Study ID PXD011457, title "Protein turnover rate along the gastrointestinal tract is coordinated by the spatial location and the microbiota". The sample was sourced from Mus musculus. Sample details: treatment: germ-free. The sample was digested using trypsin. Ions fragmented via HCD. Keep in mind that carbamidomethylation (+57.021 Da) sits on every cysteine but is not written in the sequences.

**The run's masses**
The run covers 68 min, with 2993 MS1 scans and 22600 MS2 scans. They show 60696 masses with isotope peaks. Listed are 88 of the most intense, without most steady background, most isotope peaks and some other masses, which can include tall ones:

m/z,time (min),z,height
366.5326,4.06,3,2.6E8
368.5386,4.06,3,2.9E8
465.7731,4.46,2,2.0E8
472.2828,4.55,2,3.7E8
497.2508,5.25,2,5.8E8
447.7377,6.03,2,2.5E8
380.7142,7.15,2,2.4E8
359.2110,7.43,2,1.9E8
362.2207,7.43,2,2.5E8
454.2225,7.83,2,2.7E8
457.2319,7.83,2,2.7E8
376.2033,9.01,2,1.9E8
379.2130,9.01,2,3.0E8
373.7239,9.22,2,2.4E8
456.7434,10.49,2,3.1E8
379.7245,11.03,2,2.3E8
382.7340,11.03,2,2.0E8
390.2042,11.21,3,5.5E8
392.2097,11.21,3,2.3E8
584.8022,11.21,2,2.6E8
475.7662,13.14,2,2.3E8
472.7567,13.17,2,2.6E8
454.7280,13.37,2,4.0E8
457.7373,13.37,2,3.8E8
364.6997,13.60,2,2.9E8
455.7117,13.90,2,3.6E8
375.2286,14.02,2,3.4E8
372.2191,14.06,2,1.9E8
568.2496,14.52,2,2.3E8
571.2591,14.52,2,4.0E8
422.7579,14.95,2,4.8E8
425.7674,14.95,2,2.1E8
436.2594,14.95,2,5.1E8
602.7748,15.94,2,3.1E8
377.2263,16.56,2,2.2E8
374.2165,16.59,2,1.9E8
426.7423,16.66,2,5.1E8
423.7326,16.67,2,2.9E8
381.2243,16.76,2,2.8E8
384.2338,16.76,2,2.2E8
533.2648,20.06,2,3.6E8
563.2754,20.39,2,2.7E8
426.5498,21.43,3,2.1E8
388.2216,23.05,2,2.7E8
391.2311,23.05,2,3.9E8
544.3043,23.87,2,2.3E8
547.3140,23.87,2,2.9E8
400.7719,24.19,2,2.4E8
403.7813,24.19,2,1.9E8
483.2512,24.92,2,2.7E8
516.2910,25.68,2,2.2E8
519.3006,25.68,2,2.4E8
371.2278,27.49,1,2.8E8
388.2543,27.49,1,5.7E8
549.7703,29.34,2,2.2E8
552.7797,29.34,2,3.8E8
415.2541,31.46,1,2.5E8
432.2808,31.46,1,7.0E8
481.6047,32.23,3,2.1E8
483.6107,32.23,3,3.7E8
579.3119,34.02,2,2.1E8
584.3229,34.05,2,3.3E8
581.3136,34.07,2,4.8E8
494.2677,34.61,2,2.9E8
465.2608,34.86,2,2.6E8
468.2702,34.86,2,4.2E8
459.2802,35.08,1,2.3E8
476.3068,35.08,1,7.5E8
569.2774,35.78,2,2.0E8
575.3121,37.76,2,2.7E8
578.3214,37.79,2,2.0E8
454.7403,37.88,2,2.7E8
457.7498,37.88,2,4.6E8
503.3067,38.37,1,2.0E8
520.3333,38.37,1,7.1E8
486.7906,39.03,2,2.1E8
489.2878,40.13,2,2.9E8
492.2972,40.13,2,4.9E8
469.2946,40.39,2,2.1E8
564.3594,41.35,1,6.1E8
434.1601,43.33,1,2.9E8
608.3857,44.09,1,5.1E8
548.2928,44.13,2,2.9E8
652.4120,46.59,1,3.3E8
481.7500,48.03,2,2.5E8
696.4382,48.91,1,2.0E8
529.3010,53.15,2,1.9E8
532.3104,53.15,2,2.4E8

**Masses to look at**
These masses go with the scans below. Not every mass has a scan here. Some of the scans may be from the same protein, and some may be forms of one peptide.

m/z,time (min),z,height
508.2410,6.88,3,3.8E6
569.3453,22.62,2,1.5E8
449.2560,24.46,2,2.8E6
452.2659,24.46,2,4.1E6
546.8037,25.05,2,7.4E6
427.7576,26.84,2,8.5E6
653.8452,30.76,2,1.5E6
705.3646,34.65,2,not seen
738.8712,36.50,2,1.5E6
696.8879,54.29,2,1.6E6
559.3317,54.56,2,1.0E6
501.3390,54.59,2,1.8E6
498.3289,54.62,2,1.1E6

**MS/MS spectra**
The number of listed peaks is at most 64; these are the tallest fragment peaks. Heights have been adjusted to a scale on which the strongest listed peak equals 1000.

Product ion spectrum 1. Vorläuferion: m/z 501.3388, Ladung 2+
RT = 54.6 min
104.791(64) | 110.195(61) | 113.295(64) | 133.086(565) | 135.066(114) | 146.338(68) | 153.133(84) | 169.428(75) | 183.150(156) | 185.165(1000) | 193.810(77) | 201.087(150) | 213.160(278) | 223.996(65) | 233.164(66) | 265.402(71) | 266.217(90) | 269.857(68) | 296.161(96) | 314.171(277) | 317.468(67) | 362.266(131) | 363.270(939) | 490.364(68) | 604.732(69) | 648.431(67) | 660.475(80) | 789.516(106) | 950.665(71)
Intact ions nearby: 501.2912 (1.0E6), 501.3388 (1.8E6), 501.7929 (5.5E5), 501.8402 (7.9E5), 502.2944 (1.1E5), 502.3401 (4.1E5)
Assignment: VLEALLPLK(+6.02) - high, 99%
Explained peaks:
104.791(64) ? | 110.195(61) ? | 113.295(64) ? | 133.086(565) ? | 135.066(114) ? | 146.338(68) ? | 153.133(84) y_1 | 169.428(75) ? | 183.150(156) ? | 185.165(1000) a_2 | 193.810(77) ? | 201.087(150) int(EA) | 213.160(278) b_2 | 223.996(65) ? | 233.164(66) ? | 265.402(71) ? | 266.217(90) y_2 | 269.857(68) ? | 296.161(96) int(LEA-H2O) | 314.171(277) int(LEA) | 317.468(67) ? | 362.266(131) ? | 363.270(939) y_3 | 490.364(68) ? | 604.732(69) ? | 648.431(67) ? | 660.475(80) y_6 | 789.516(106) y_7 | 950.665(71) ?

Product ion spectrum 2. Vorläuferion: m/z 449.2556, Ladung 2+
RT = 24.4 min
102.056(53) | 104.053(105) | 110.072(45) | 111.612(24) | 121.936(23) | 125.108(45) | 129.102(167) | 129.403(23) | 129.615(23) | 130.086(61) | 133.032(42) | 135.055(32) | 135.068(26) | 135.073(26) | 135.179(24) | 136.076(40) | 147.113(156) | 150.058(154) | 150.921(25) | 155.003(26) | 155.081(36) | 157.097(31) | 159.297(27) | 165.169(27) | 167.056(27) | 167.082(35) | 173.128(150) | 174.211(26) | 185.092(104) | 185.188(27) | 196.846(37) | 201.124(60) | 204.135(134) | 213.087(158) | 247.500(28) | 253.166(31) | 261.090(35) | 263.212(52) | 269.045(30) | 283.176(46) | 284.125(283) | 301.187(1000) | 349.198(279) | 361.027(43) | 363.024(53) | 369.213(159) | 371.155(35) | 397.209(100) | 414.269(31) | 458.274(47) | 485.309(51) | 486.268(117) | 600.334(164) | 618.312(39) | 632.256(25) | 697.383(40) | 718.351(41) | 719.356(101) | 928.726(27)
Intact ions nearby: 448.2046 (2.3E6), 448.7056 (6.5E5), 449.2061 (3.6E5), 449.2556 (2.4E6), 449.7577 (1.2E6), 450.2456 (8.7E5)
Assignment: LSPDAIPGK - high, 99%
Explained peaks:
102.056(53) ? | 104.053(105) ? | 110.072(45) ? | 111.612(24) ? | 121.936(23) ? | 125.108(45) ? | 129.102(167) y_1-H2O | 129.403(23) ? | 129.615(23) ? | 130.086(61) y_1-NH3 | 133.032(42) ? | 135.055(32) ? | 135.068(26) ? | 135.073(26) ? | 135.179(24) ? | 136.076(40) ? | 147.113(156) y_1 | 150.058(154) ? | 150.921(25) ? | 155.003(26) ? | 155.081(36) int(PG) | 157.097(31) int(SP-CO) | 159.297(27) ? | 165.169(27) ? | 167.056(27) ? | 167.082(35) int(SP-H2O) | 173.128(150) a_2 | 174.211(26) ? | 185.092(104) int(SP) | 185.188(27) ? | 196.846(37) ? | 201.124(60) b_2 | 204.135(134) y_2 | 213.087(158) int(PD) | 247.500(28) ? | 253.166(31) ? | 261.090(35) ? | 263.212(52) ? | 269.045(30) ? | 283.176(46) y_3-H2O | 284.125(283) int(PDA) | 301.187(1000) y_3 | 349.198(279) y_7++ | 361.027(43) ? | 363.024(53) ? | 369.213(159) ? | 371.155(35) int(SPDA) | 397.209(100) int(PDAI) | 414.269(31) y_4 | 458.274(47) ? | 485.309(51) y_5 | 486.268(117) ? | 600.334(164) y_6 | 618.312(39) ? | 632.256(25) ? | 697.383(40) y_7 | 718.351(41) ? | 719.356(101) ? | 928.726(27) ?

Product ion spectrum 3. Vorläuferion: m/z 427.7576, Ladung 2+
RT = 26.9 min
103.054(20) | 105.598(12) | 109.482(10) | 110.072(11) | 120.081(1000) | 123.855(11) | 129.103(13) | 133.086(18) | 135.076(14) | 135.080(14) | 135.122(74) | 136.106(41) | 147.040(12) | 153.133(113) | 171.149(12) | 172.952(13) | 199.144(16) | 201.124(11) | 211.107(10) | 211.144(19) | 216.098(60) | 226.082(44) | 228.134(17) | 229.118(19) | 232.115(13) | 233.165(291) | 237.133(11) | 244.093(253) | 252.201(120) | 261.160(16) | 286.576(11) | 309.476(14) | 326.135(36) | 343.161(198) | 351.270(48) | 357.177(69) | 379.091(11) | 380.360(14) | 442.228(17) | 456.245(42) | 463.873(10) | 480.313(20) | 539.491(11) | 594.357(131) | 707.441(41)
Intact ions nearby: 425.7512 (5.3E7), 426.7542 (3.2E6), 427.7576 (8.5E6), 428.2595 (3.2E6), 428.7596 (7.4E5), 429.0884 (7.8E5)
Assignment: FINEVVK(+6.02) - high, 99%
Explained peaks:
103.054(20) ? | 105.598(12) ? | 109.482(10) ? | 110.072(11) ? | 120.081(1000) imm(F) | 123.855(11) ? | 129.103(13) ? | 133.086(18) ? | 135.076(14) ? | 135.080(14) ? | 135.122(74) y_1-H2O | 136.106(41) y_1-NH3 | 147.040(12) ? | 153.133(113) y_1 | 171.149(12) int(VV-CO) | 172.952(13) ? | 199.144(16) int(VV) | 201.124(11) int(EV-CO) | 211.107(10) int(EV-H2O) | 211.144(19) ? | 216.098(60) int(NE-CO) | 226.082(44) int(NE-H2O) | 228.134(17) int(IN) | 229.118(19) int(EV) | 232.115(13) ? | 233.165(291) a_2 | 237.133(11) ? | 244.093(253) int(NE) | 252.201(120) y_2 | 261.160(16) b_2 | 286.576(11) ? | 309.476(14) ? | 326.135(36) ? | 343.161(198) int(NEV) | 351.270(48) y_3 | 357.177(69) int(INE) | 379.091(11) ? | 380.360(14) ? | 442.228(17) int(NEVV) | 456.245(42) int(INEV) | 463.873(10) ? | 480.313(20) y_4 | 539.491(11) ? | 594.357(131) y_5 | 707.441(41) y_6

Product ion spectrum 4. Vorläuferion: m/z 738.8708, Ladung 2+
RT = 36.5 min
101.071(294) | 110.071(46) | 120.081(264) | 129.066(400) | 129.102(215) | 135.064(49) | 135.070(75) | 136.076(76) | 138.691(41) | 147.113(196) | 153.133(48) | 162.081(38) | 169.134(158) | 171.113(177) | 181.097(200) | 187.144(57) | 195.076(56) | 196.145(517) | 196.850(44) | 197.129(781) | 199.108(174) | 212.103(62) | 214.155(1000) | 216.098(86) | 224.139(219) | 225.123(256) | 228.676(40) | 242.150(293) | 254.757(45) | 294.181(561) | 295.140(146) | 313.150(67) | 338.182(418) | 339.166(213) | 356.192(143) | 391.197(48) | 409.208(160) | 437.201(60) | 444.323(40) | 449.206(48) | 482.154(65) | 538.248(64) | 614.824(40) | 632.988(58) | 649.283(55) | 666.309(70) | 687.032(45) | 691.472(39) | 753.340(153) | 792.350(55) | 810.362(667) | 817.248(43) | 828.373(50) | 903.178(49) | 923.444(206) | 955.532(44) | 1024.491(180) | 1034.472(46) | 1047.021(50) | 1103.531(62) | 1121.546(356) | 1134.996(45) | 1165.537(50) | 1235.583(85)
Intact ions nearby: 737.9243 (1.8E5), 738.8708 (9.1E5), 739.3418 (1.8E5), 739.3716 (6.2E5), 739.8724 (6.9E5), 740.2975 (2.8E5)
Assignment: QINPTLGSQEDFK - high, 99%
Explained peaks:
101.071(294) a_1 | 110.071(46) ? | 120.081(264) imm(F) | 129.066(400) ? | 129.102(215) y_1-H2O | 135.064(49) ? | 135.070(75) ? | 136.076(76) ? | 138.691(41) ? | 147.113(196) y_1 | 153.133(48) ? | 162.081(38) ? | 169.134(158) ? | 171.113(177) int(LG) | 181.097(200) int(PT-H2O) | 187.144(57) ? | 195.076(56) ? | 196.145(517) ? | 196.850(44) ? | 197.129(781) ? | 199.108(174) int(PT) | 212.103(62) int(NP) | 214.155(1000) a_2 | 216.098(86) int(SQ) | 224.139(219) b_2-H2O | 225.123(256) b_2-NH3 | 228.676(40) ? | 242.150(293) b_2 | 254.757(45) ? | 294.181(561) y_2 | 295.140(146) int(NPT-H2O) | 313.150(67) int(NPT) | 338.182(418) b_3-H2O | 339.166(213) b_3-NH3 | 356.192(143) b_3 | 391.197(48) y_3-H2O | 409.208(160) y_3 | 437.201(60) ? | 444.323(40) ? | 449.206(48) ? | 482.154(65) ? | 538.248(64) y_4 | 614.824(40) ? | 632.988(58) ? | 649.283(55) y_5-NH3 | 666.309(70) y_5 | 687.032(45) ? | 691.472(39) ? | 753.340(153) y_6 | 792.350(55) y_7-H2O | 810.362(667) y_7 | 817.248(43) ? | 828.373(50) ? | 903.178(49) ? | 923.444(206) y_8 | 955.532(44) ? | 1024.491(180) y_9 | 1034.472(46) ? | 1047.021(50) ? | 1103.531(62) y_10-H2O | 1121.546(356) y_10 | 1134.996(45) ? | 1165.537(50) b_11-H2O | 1235.583(85) y_11

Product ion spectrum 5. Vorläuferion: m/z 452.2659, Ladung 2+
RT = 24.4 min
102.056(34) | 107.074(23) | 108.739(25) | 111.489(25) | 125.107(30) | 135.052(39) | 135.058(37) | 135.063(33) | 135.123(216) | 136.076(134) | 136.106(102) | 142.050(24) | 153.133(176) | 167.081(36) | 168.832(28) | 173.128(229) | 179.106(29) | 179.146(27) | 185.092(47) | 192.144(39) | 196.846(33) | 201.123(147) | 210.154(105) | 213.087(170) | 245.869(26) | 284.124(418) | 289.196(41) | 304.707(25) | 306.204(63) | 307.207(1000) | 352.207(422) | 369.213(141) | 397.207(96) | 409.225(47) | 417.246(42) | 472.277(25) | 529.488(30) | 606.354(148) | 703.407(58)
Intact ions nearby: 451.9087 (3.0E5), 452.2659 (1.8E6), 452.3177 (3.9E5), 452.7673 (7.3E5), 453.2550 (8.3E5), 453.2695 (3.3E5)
Relative to scan 2, the neutral mass is about 6.02 Da heavier. The peaks in common include that scan's b_2. Shifted by that mass: scan 2's y_1 to 153.133, y_2 to 210.154, y_3 to 307.207, y_6 to 606.354, y_7 to 703.407.
Assignment: LSPDAIPGK(+6.02) - high, 99%
Explained peaks:
102.056(34) ? | 107.074(23) ? | 108.739(25) ? | 111.489(25) ? | 125.107(30) ? | 135.052(39) ? | 135.058(37) ? | 135.063(33) ? | 135.123(216) y_1-H2O | 136.076(134) ? | 136.106(102) y_1-NH3 | 142.050(24) ? | 153.133(176) y_1 | 167.081(36) int(SP-H2O) | 168.832(28) ? | 173.128(229) a_2 | 179.106(29) ? | 179.146(27) ? | 185.092(47) int(SP) | 192.144(39) y_2-H2O | 196.846(33) ? | 201.123(147) b_2 | 210.154(105) y_2 | 213.087(170) int(PD) | 245.869(26) ? | 284.124(418) int(PDA) | 289.196(41) y_3-H2O | 304.707(25) ? | 306.204(63) ? | 307.207(1000) y_3 | 352.207(422) y_7++ | 369.213(141) ? | 397.207(96) int(PDAI) | 409.225(47) ? | 417.246(42) ? | 472.277(25) ? | 529.488(30) ? | 606.354(148) y_6 | 703.407(58) y_7

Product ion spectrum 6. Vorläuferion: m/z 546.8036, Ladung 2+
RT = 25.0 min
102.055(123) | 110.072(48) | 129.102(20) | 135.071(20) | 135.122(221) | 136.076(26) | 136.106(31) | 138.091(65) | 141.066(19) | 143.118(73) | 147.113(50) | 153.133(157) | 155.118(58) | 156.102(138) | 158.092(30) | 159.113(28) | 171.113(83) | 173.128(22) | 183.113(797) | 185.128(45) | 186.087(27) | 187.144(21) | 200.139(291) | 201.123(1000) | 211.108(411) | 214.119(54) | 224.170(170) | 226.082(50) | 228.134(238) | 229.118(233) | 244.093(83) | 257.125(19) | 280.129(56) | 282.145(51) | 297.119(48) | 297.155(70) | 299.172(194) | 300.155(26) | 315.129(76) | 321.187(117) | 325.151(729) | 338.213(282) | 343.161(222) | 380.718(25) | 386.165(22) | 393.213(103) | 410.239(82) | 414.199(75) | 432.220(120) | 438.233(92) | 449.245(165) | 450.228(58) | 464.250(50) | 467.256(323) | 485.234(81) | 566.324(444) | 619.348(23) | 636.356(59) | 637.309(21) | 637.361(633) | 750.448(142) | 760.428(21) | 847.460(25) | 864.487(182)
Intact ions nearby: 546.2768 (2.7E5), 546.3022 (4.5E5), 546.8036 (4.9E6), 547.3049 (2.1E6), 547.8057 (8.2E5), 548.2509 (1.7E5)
Assignment: EVNLAVENAK(+6.02) - high, 99%
Explained peaks:
102.055(123) a_1 | 110.072(48) ? | 129.102(20) ? | 135.071(20) ? | 135.122(221) y_1-H2O | 136.076(26) ? | 136.106(31) y_1-NH3 | 138.091(65) ? | 141.066(19) ? | 143.118(73) int(AV-CO) | 147.113(50) ? | 153.133(157) y_1 | 155.118(58) ? | 156.102(138) ? | 158.092(30) int(NA-CO) | 159.113(28) ? | 171.113(83) int(AV) | 173.128(22) ? | 183.113(797) ? | 185.128(45) int(LA) | 186.087(27) int(NA) | 187.144(21) ? | 200.139(291) int(NL-CO) | 201.123(1000) a_2 | 211.108(411) b_2-H2O | 214.119(54) int(VN) | 224.170(170) y_2 | 226.082(50) int(EN-H2O) | 228.134(238) int(NL) | 229.118(233) b_2 | 244.093(83) int(EN) | 257.125(19) ? | 280.129(56) ? | 282.145(51) int(AVE-H2O) | 297.119(48) int(ENA-H2O) | 297.155(70) ? | 299.172(194) int(NLA) | 300.155(26) int(AVE) | 315.129(76) int(ENA) | 321.187(117) y_3-NH3 | 325.151(729) b_3-H2O | 338.213(282) y_3 | 343.161(222) b_3 | 380.718(25) ? | 386.165(22) ? | 393.213(103) ? | 410.239(82) ? | 414.199(75) int(AVEN) | 432.220(120) ? | 438.233(92) b_4-H2O | 449.245(165) y_4-H2O | 450.228(58) y_4-NH3 | 464.250(50) ? | 467.256(323) y_4 | 485.234(81) ? | 566.324(444) y_5 | 619.348(23) y_6-H2O | 636.356(59) ? | 637.309(21) ? | 637.361(633) y_6 | 750.448(142) y_7 | 760.428(21) ? | 847.460(25) y_8-NH3 | 864.487(182) y_8

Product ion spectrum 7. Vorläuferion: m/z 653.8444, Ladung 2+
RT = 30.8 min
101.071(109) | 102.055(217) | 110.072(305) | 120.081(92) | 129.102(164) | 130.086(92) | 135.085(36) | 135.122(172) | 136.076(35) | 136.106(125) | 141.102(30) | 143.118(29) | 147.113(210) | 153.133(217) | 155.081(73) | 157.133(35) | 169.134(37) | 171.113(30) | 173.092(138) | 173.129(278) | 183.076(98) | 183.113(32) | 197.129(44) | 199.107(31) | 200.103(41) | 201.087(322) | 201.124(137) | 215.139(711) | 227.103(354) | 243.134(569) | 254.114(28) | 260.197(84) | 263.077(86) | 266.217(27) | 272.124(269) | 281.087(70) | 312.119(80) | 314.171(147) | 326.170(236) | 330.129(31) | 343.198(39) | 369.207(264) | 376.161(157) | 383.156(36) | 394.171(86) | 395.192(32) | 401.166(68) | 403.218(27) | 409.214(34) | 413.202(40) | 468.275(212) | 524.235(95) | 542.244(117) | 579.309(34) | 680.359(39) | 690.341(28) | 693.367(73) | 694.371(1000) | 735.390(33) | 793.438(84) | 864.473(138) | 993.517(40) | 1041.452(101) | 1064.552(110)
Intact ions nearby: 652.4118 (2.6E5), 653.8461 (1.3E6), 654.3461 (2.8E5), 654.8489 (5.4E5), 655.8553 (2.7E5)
Assignment: LEAEAVPEVSEK(+6.02) - high, 99%
Explained peaks:
101.071(109) ? | 102.055(217) imm(E) | 110.072(305) ? | 120.081(92) ? | 129.102(164) ? | 130.086(92) ? | 135.085(36) ? | 135.122(172) y_1-H2O | 136.076(35) ? | 136.106(125) y_1-NH3 | 141.102(30) ? | 143.118(29) int(AV-CO) | 147.113(210) ? | 153.133(217) y_1 | 155.081(73) ? | 157.133(35) ? | 169.134(37) int(VP-CO) | 171.113(30) int(AV) | 173.092(138) int(EA-CO) | 173.129(278) ? | 183.076(98) int(EA-H2O) | 183.113(32) ? | 197.129(44) int(VP) | 199.107(31) int(PE-CO) | 200.103(41) ? | 201.087(322) int(EA) | 201.124(137) ? | 215.139(711) a_2 | 227.103(354) int(PE) | 243.134(569) b_2 | 254.114(28) int(AEA-H2O) | 260.197(84) ? | 263.077(86) ? | 266.217(27) ? | 272.124(269) int(AEA) | 281.087(70) ? | 312.119(80) int(EAE-H2O) | 314.171(147) b_3 | 326.170(236) int(VPE) | 330.129(31) int(EAE) | 343.198(39) ? | 369.207(264) y_3 | 376.161(157) ? | 383.156(36) ? | 394.171(86) ? | 395.192(32) ? | 401.166(68) int(EAEA) | 403.218(27) ? | 409.214(34) ? | 413.202(40) int(PEVS) | 468.275(212) y_4 | 524.235(95) ? | 542.244(117) int(PEVSE) | 579.309(34) y_5-H2O | 680.359(39) ? | 690.341(28) ? | 693.367(73) ? | 694.371(1000) y_6 | 735.390(33) ? | 793.438(84) y_7 | 864.473(138) y_8 | 993.517(40) y_9 | 1041.452(101) ? | 1064.552(110) y_10

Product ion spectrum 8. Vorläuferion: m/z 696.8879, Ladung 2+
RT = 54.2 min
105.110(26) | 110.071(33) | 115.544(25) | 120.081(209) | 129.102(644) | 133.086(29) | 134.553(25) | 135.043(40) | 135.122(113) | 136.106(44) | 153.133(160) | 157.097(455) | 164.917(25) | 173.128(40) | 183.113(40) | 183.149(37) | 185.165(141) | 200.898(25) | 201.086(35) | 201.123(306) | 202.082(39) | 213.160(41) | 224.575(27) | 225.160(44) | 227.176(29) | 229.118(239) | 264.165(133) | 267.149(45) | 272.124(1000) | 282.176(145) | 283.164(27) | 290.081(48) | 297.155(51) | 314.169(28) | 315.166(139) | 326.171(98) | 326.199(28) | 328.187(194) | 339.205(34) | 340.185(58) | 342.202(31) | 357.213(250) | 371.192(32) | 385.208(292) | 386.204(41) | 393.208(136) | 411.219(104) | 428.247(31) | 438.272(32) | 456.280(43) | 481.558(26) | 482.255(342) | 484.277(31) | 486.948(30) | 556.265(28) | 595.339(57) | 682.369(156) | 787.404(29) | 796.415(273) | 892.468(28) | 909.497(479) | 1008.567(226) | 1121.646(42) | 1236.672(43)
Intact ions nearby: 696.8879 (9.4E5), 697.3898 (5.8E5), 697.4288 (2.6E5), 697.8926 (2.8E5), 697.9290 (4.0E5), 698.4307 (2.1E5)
Assignment: GVDLVLNSLAEEK(+6.02) - high, 99%
Explained peaks:
105.110(26) ? | 110.071(33) ? | 115.544(25) ? | 120.081(209) ? | 129.102(644) a_2 | 133.086(29) ? | 134.553(25) ? | 135.043(40) ? | 135.122(113) y_1-H2O | 136.106(44) y_1-NH3 | 153.133(160) y_1 | 157.097(455) b_2 | 164.917(25) ? | 173.128(40) int(SL-CO) | 183.113(40) int(SL-H2O) | 183.149(37) ? | 185.165(141) int(LV-CO) | 200.898(25) ? | 201.086(35) int(AE) | 201.123(306) int(SL) | 202.082(39) int(NS) | 213.160(41) int(LV) | 224.575(27) ? | 225.160(44) ? | 227.176(29) ? | 229.118(239) int(DL) | 264.165(133) y_2-H2O | 267.149(45) ? | 272.124(1000) b_3 | 282.176(145) y_2 | 283.164(27) ? | 290.081(48) ? | 297.155(51) int(LNS-H2O) | 314.169(28) int(LAE) | 315.166(139) int(LNS) | 326.171(98) ? | 326.199(28) ? | 328.187(194) int(VDL) | 339.205(34) ? | 340.185(58) ? | 342.202(31) ? | 357.213(250) a_4 | 371.192(32) ? | 385.208(292) b_4 | 386.204(41) int(NSLA) | 393.208(136) y_3-H2O | 411.219(104) y_3 | 428.247(31) int(LNSL) | 438.272(32) ? | 456.280(43) a_5 | 481.558(26) ? | 482.255(342) y_4 | 484.277(31) b_5 | 486.948(30) ? | 556.265(28) ? | 595.339(57) y_5 | 682.369(156) y_6 | 787.404(29) ? | 796.415(273) y_7 | 892.468(28) y_8-NH3 | 909.497(479) y_8 | 1008.567(226) y_9 | 1121.646(42) y_10 | 1236.672(43) y_11

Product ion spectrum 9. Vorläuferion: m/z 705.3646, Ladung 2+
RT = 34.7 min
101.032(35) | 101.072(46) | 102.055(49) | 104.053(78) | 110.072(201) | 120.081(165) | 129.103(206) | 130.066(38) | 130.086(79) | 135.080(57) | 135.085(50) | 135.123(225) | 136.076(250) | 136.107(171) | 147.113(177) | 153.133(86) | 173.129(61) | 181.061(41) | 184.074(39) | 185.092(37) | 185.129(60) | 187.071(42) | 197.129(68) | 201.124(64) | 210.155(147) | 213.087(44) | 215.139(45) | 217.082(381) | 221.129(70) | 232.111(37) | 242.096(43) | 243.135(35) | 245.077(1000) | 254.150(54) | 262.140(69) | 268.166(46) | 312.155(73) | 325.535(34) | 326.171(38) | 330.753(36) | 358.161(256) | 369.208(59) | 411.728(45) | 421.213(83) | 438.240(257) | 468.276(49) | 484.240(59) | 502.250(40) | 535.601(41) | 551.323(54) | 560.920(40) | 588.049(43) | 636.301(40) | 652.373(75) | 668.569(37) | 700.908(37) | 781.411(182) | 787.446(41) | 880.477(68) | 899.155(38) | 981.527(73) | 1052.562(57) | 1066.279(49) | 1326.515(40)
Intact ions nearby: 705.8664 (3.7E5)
Assignment: DEIATVETINNGK(+6.02) - high, 99%
Explained peaks:
101.032(35) ? | 101.072(46) ? | 102.055(49) imm(E) | 104.053(78) ? | 110.072(201) ? | 120.081(165) ? | 129.103(206) ? | 130.066(38) ? | 130.086(79) ? | 135.080(57) ? | 135.085(50) ? | 135.123(225) y_1-H2O | 136.076(250) ? | 136.107(171) y_1-NH3 | 147.113(177) ? | 153.133(86) y_1 | 173.129(61) int(TV-CO) | 181.061(41) ? | 184.074(39) ? | 185.092(37) ? | 185.129(60) int(IA) | 187.071(42) ? | 197.129(68) int(TI-H2O) | 201.124(64) int(TV) | 210.155(147) y_2 | 213.087(44) ? | 215.139(45) int(TI) | 217.082(381) a_2 | 221.129(70) ? | 232.111(37) ? | 242.096(43) ? | 243.135(35) int(EI) | 245.077(1000) b_2 | 254.150(54) ? | 262.140(69) ? | 268.166(46) ? | 312.155(73) ? | 325.535(34) ? | 326.171(38) ? | 330.753(36) ? | 358.161(256) b_3 | 369.208(59) ? | 411.728(45) ? | 421.213(83) y_4-NH3 | 438.240(257) y_4 | 468.276(49) ? | 484.240(59) ? | 502.250(40) ? | 535.601(41) ? | 551.323(54) y_5 | 560.920(40) ? | 588.049(43) ? | 636.301(40) ? | 652.373(75) y_6 | 668.569(37) ? | 700.908(37) ? | 781.411(182) y_7 | 787.446(41) ? | 880.477(68) y_8 | 899.155(38) ? | 981.527(73) y_9 | 1052.562(57) y_10 | 1066.279(49) ? | 1326.515(40) ?

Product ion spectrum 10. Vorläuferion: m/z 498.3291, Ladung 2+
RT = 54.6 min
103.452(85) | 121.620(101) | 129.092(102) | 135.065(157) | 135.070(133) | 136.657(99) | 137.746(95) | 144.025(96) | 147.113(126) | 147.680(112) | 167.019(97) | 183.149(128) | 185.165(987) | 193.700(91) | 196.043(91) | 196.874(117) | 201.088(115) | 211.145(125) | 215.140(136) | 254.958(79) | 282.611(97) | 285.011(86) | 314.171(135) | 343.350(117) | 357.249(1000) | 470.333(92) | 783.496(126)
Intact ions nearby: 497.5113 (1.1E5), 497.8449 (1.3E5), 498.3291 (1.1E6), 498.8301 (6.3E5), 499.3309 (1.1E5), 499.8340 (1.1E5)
Relative to scan 1, this peptide measures about 6.02 Da lighter. Shifted by that mass: that scan's y_1 to 147.113, y_3 to 357.249, y_7 to 783.496.
Assignment: VLEALLPLK - fairly high, 95%
Explained peaks:
103.452(85) ? | 121.620(101) ? | 129.092(102) ? | 135.065(157) ? | 135.070(133) ? | 136.657(99) ? | 137.746(95) ? | 144.025(96) ? | 147.113(126) y_1 | 147.680(112) ? | 167.019(97) ? | 183.149(128) int(LP-CO) | 185.165(987) a_2 | 193.700(91) ? | 196.043(91) ? | 196.874(117) ? | 201.088(115) int(EA) | 211.145(125) int(LP) | 215.140(136) ? | 254.958(79) ? | 282.611(97) ? | 285.011(86) ? | 314.171(135) int(LEA) | 343.350(117) ? | 357.249(1000) y_3 | 470.333(92) y_4 | 783.496(126) y_7

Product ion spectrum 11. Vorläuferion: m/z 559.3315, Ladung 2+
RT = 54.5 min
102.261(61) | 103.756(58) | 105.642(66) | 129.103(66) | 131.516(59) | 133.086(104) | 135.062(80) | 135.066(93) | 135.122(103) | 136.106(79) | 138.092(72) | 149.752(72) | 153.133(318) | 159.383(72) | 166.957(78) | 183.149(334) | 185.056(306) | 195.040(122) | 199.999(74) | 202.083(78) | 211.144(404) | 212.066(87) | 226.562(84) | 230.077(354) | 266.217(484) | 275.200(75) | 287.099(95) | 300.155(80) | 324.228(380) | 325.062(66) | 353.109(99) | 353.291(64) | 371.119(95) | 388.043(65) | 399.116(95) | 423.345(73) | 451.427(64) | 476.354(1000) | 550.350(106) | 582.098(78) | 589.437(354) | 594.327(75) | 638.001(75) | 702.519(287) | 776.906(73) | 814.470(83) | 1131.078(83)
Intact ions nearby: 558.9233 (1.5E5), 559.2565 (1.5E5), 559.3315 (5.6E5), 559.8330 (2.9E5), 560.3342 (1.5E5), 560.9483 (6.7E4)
Assignment: DNGELLPILK(+6.02) - high, 99%
Explained peaks:
102.261(61) ? | 103.756(58) ? | 105.642(66) ? | 129.103(66) ? | 131.516(59) ? | 133.086(104) ? | 135.062(80) ? | 135.066(93) ? | 135.122(103) y_1-H2O | 136.106(79) y_1-NH3 | 138.092(72) ? | 149.752(72) ? | 153.133(318) y_1 | 159.383(72) ? | 166.957(78) ? | 183.149(334) int(LP-CO) | 185.056(306) ? | 195.040(122) ? | 199.999(74) ? | 202.083(78) a_2 | 211.144(404) int(LP) | 212.066(87) b_2-H2O | 226.562(84) ? | 230.077(354) b_2 | 266.217(484) y_2 | 275.200(75) ? | 287.099(95) b_3 | 300.155(80) int(GEL) | 324.228(380) int(LLP) | 325.062(66) ? | 353.109(99) ? | 353.291(64) ? | 371.119(95) ? | 388.043(65) ? | 399.116(95) b_4-NH3 | 423.345(73) ? | 451.427(64) ? | 476.354(1000) y_4 | 550.350(106) ? | 582.098(78) ? | 589.437(354) y_5 | 594.327(75) ? | 638.001(75) ? | 702.519(287) y_6 | 776.906(73) ? | 814.470(83) ? | 1131.078(83) ?

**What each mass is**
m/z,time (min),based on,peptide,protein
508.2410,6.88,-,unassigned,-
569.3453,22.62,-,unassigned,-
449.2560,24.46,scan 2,LSPDAIPGK,Fasn
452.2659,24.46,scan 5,LSPDAIPGK(+6.02),Fasn
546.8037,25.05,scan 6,EVNLAVENAK(+6.02),Aldh9a1
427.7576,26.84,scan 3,FINEVVK(+6.02),Aldh9a1
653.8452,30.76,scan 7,LEAEAVPEVSEK(+6.02),Glrx3
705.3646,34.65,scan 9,DEIATVETINNGK(+6.02),Aldh9a1
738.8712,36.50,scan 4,QINPTLGSQEDFK,Slc3a2
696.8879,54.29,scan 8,GVDLVLNSLAEEK(+6.02),Fasn
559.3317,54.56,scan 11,DNGELLPILK(+6.02),Glrx3
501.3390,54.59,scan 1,VLEALLPLK(+6.02),Fasn
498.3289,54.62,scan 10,VLEALLPLK,Fasn

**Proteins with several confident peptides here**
- Scans 1, 2, 5, 8 and 10: 3 peptides of Fatty acid synthase (Fasn, P19096). These scans cover residues 1576-1584, 1733-1745 and 2376-2384 of its 2504 residues.
- Scans 3, 6 and 9: 3 peptides of 4-trimethylaminobutyraldehyde dehydrogenase (Aldh9a1, Q9JLJ2). These scans cover residues 50-59, 89-101 and 304-310 of its 494 residues.
- Scans 7 and 11: 2 peptides of Glutaredoxin-3 (Glrx3, Q9CQM9). These scans cover residues 70-81 and 325-334 of its 337 residues.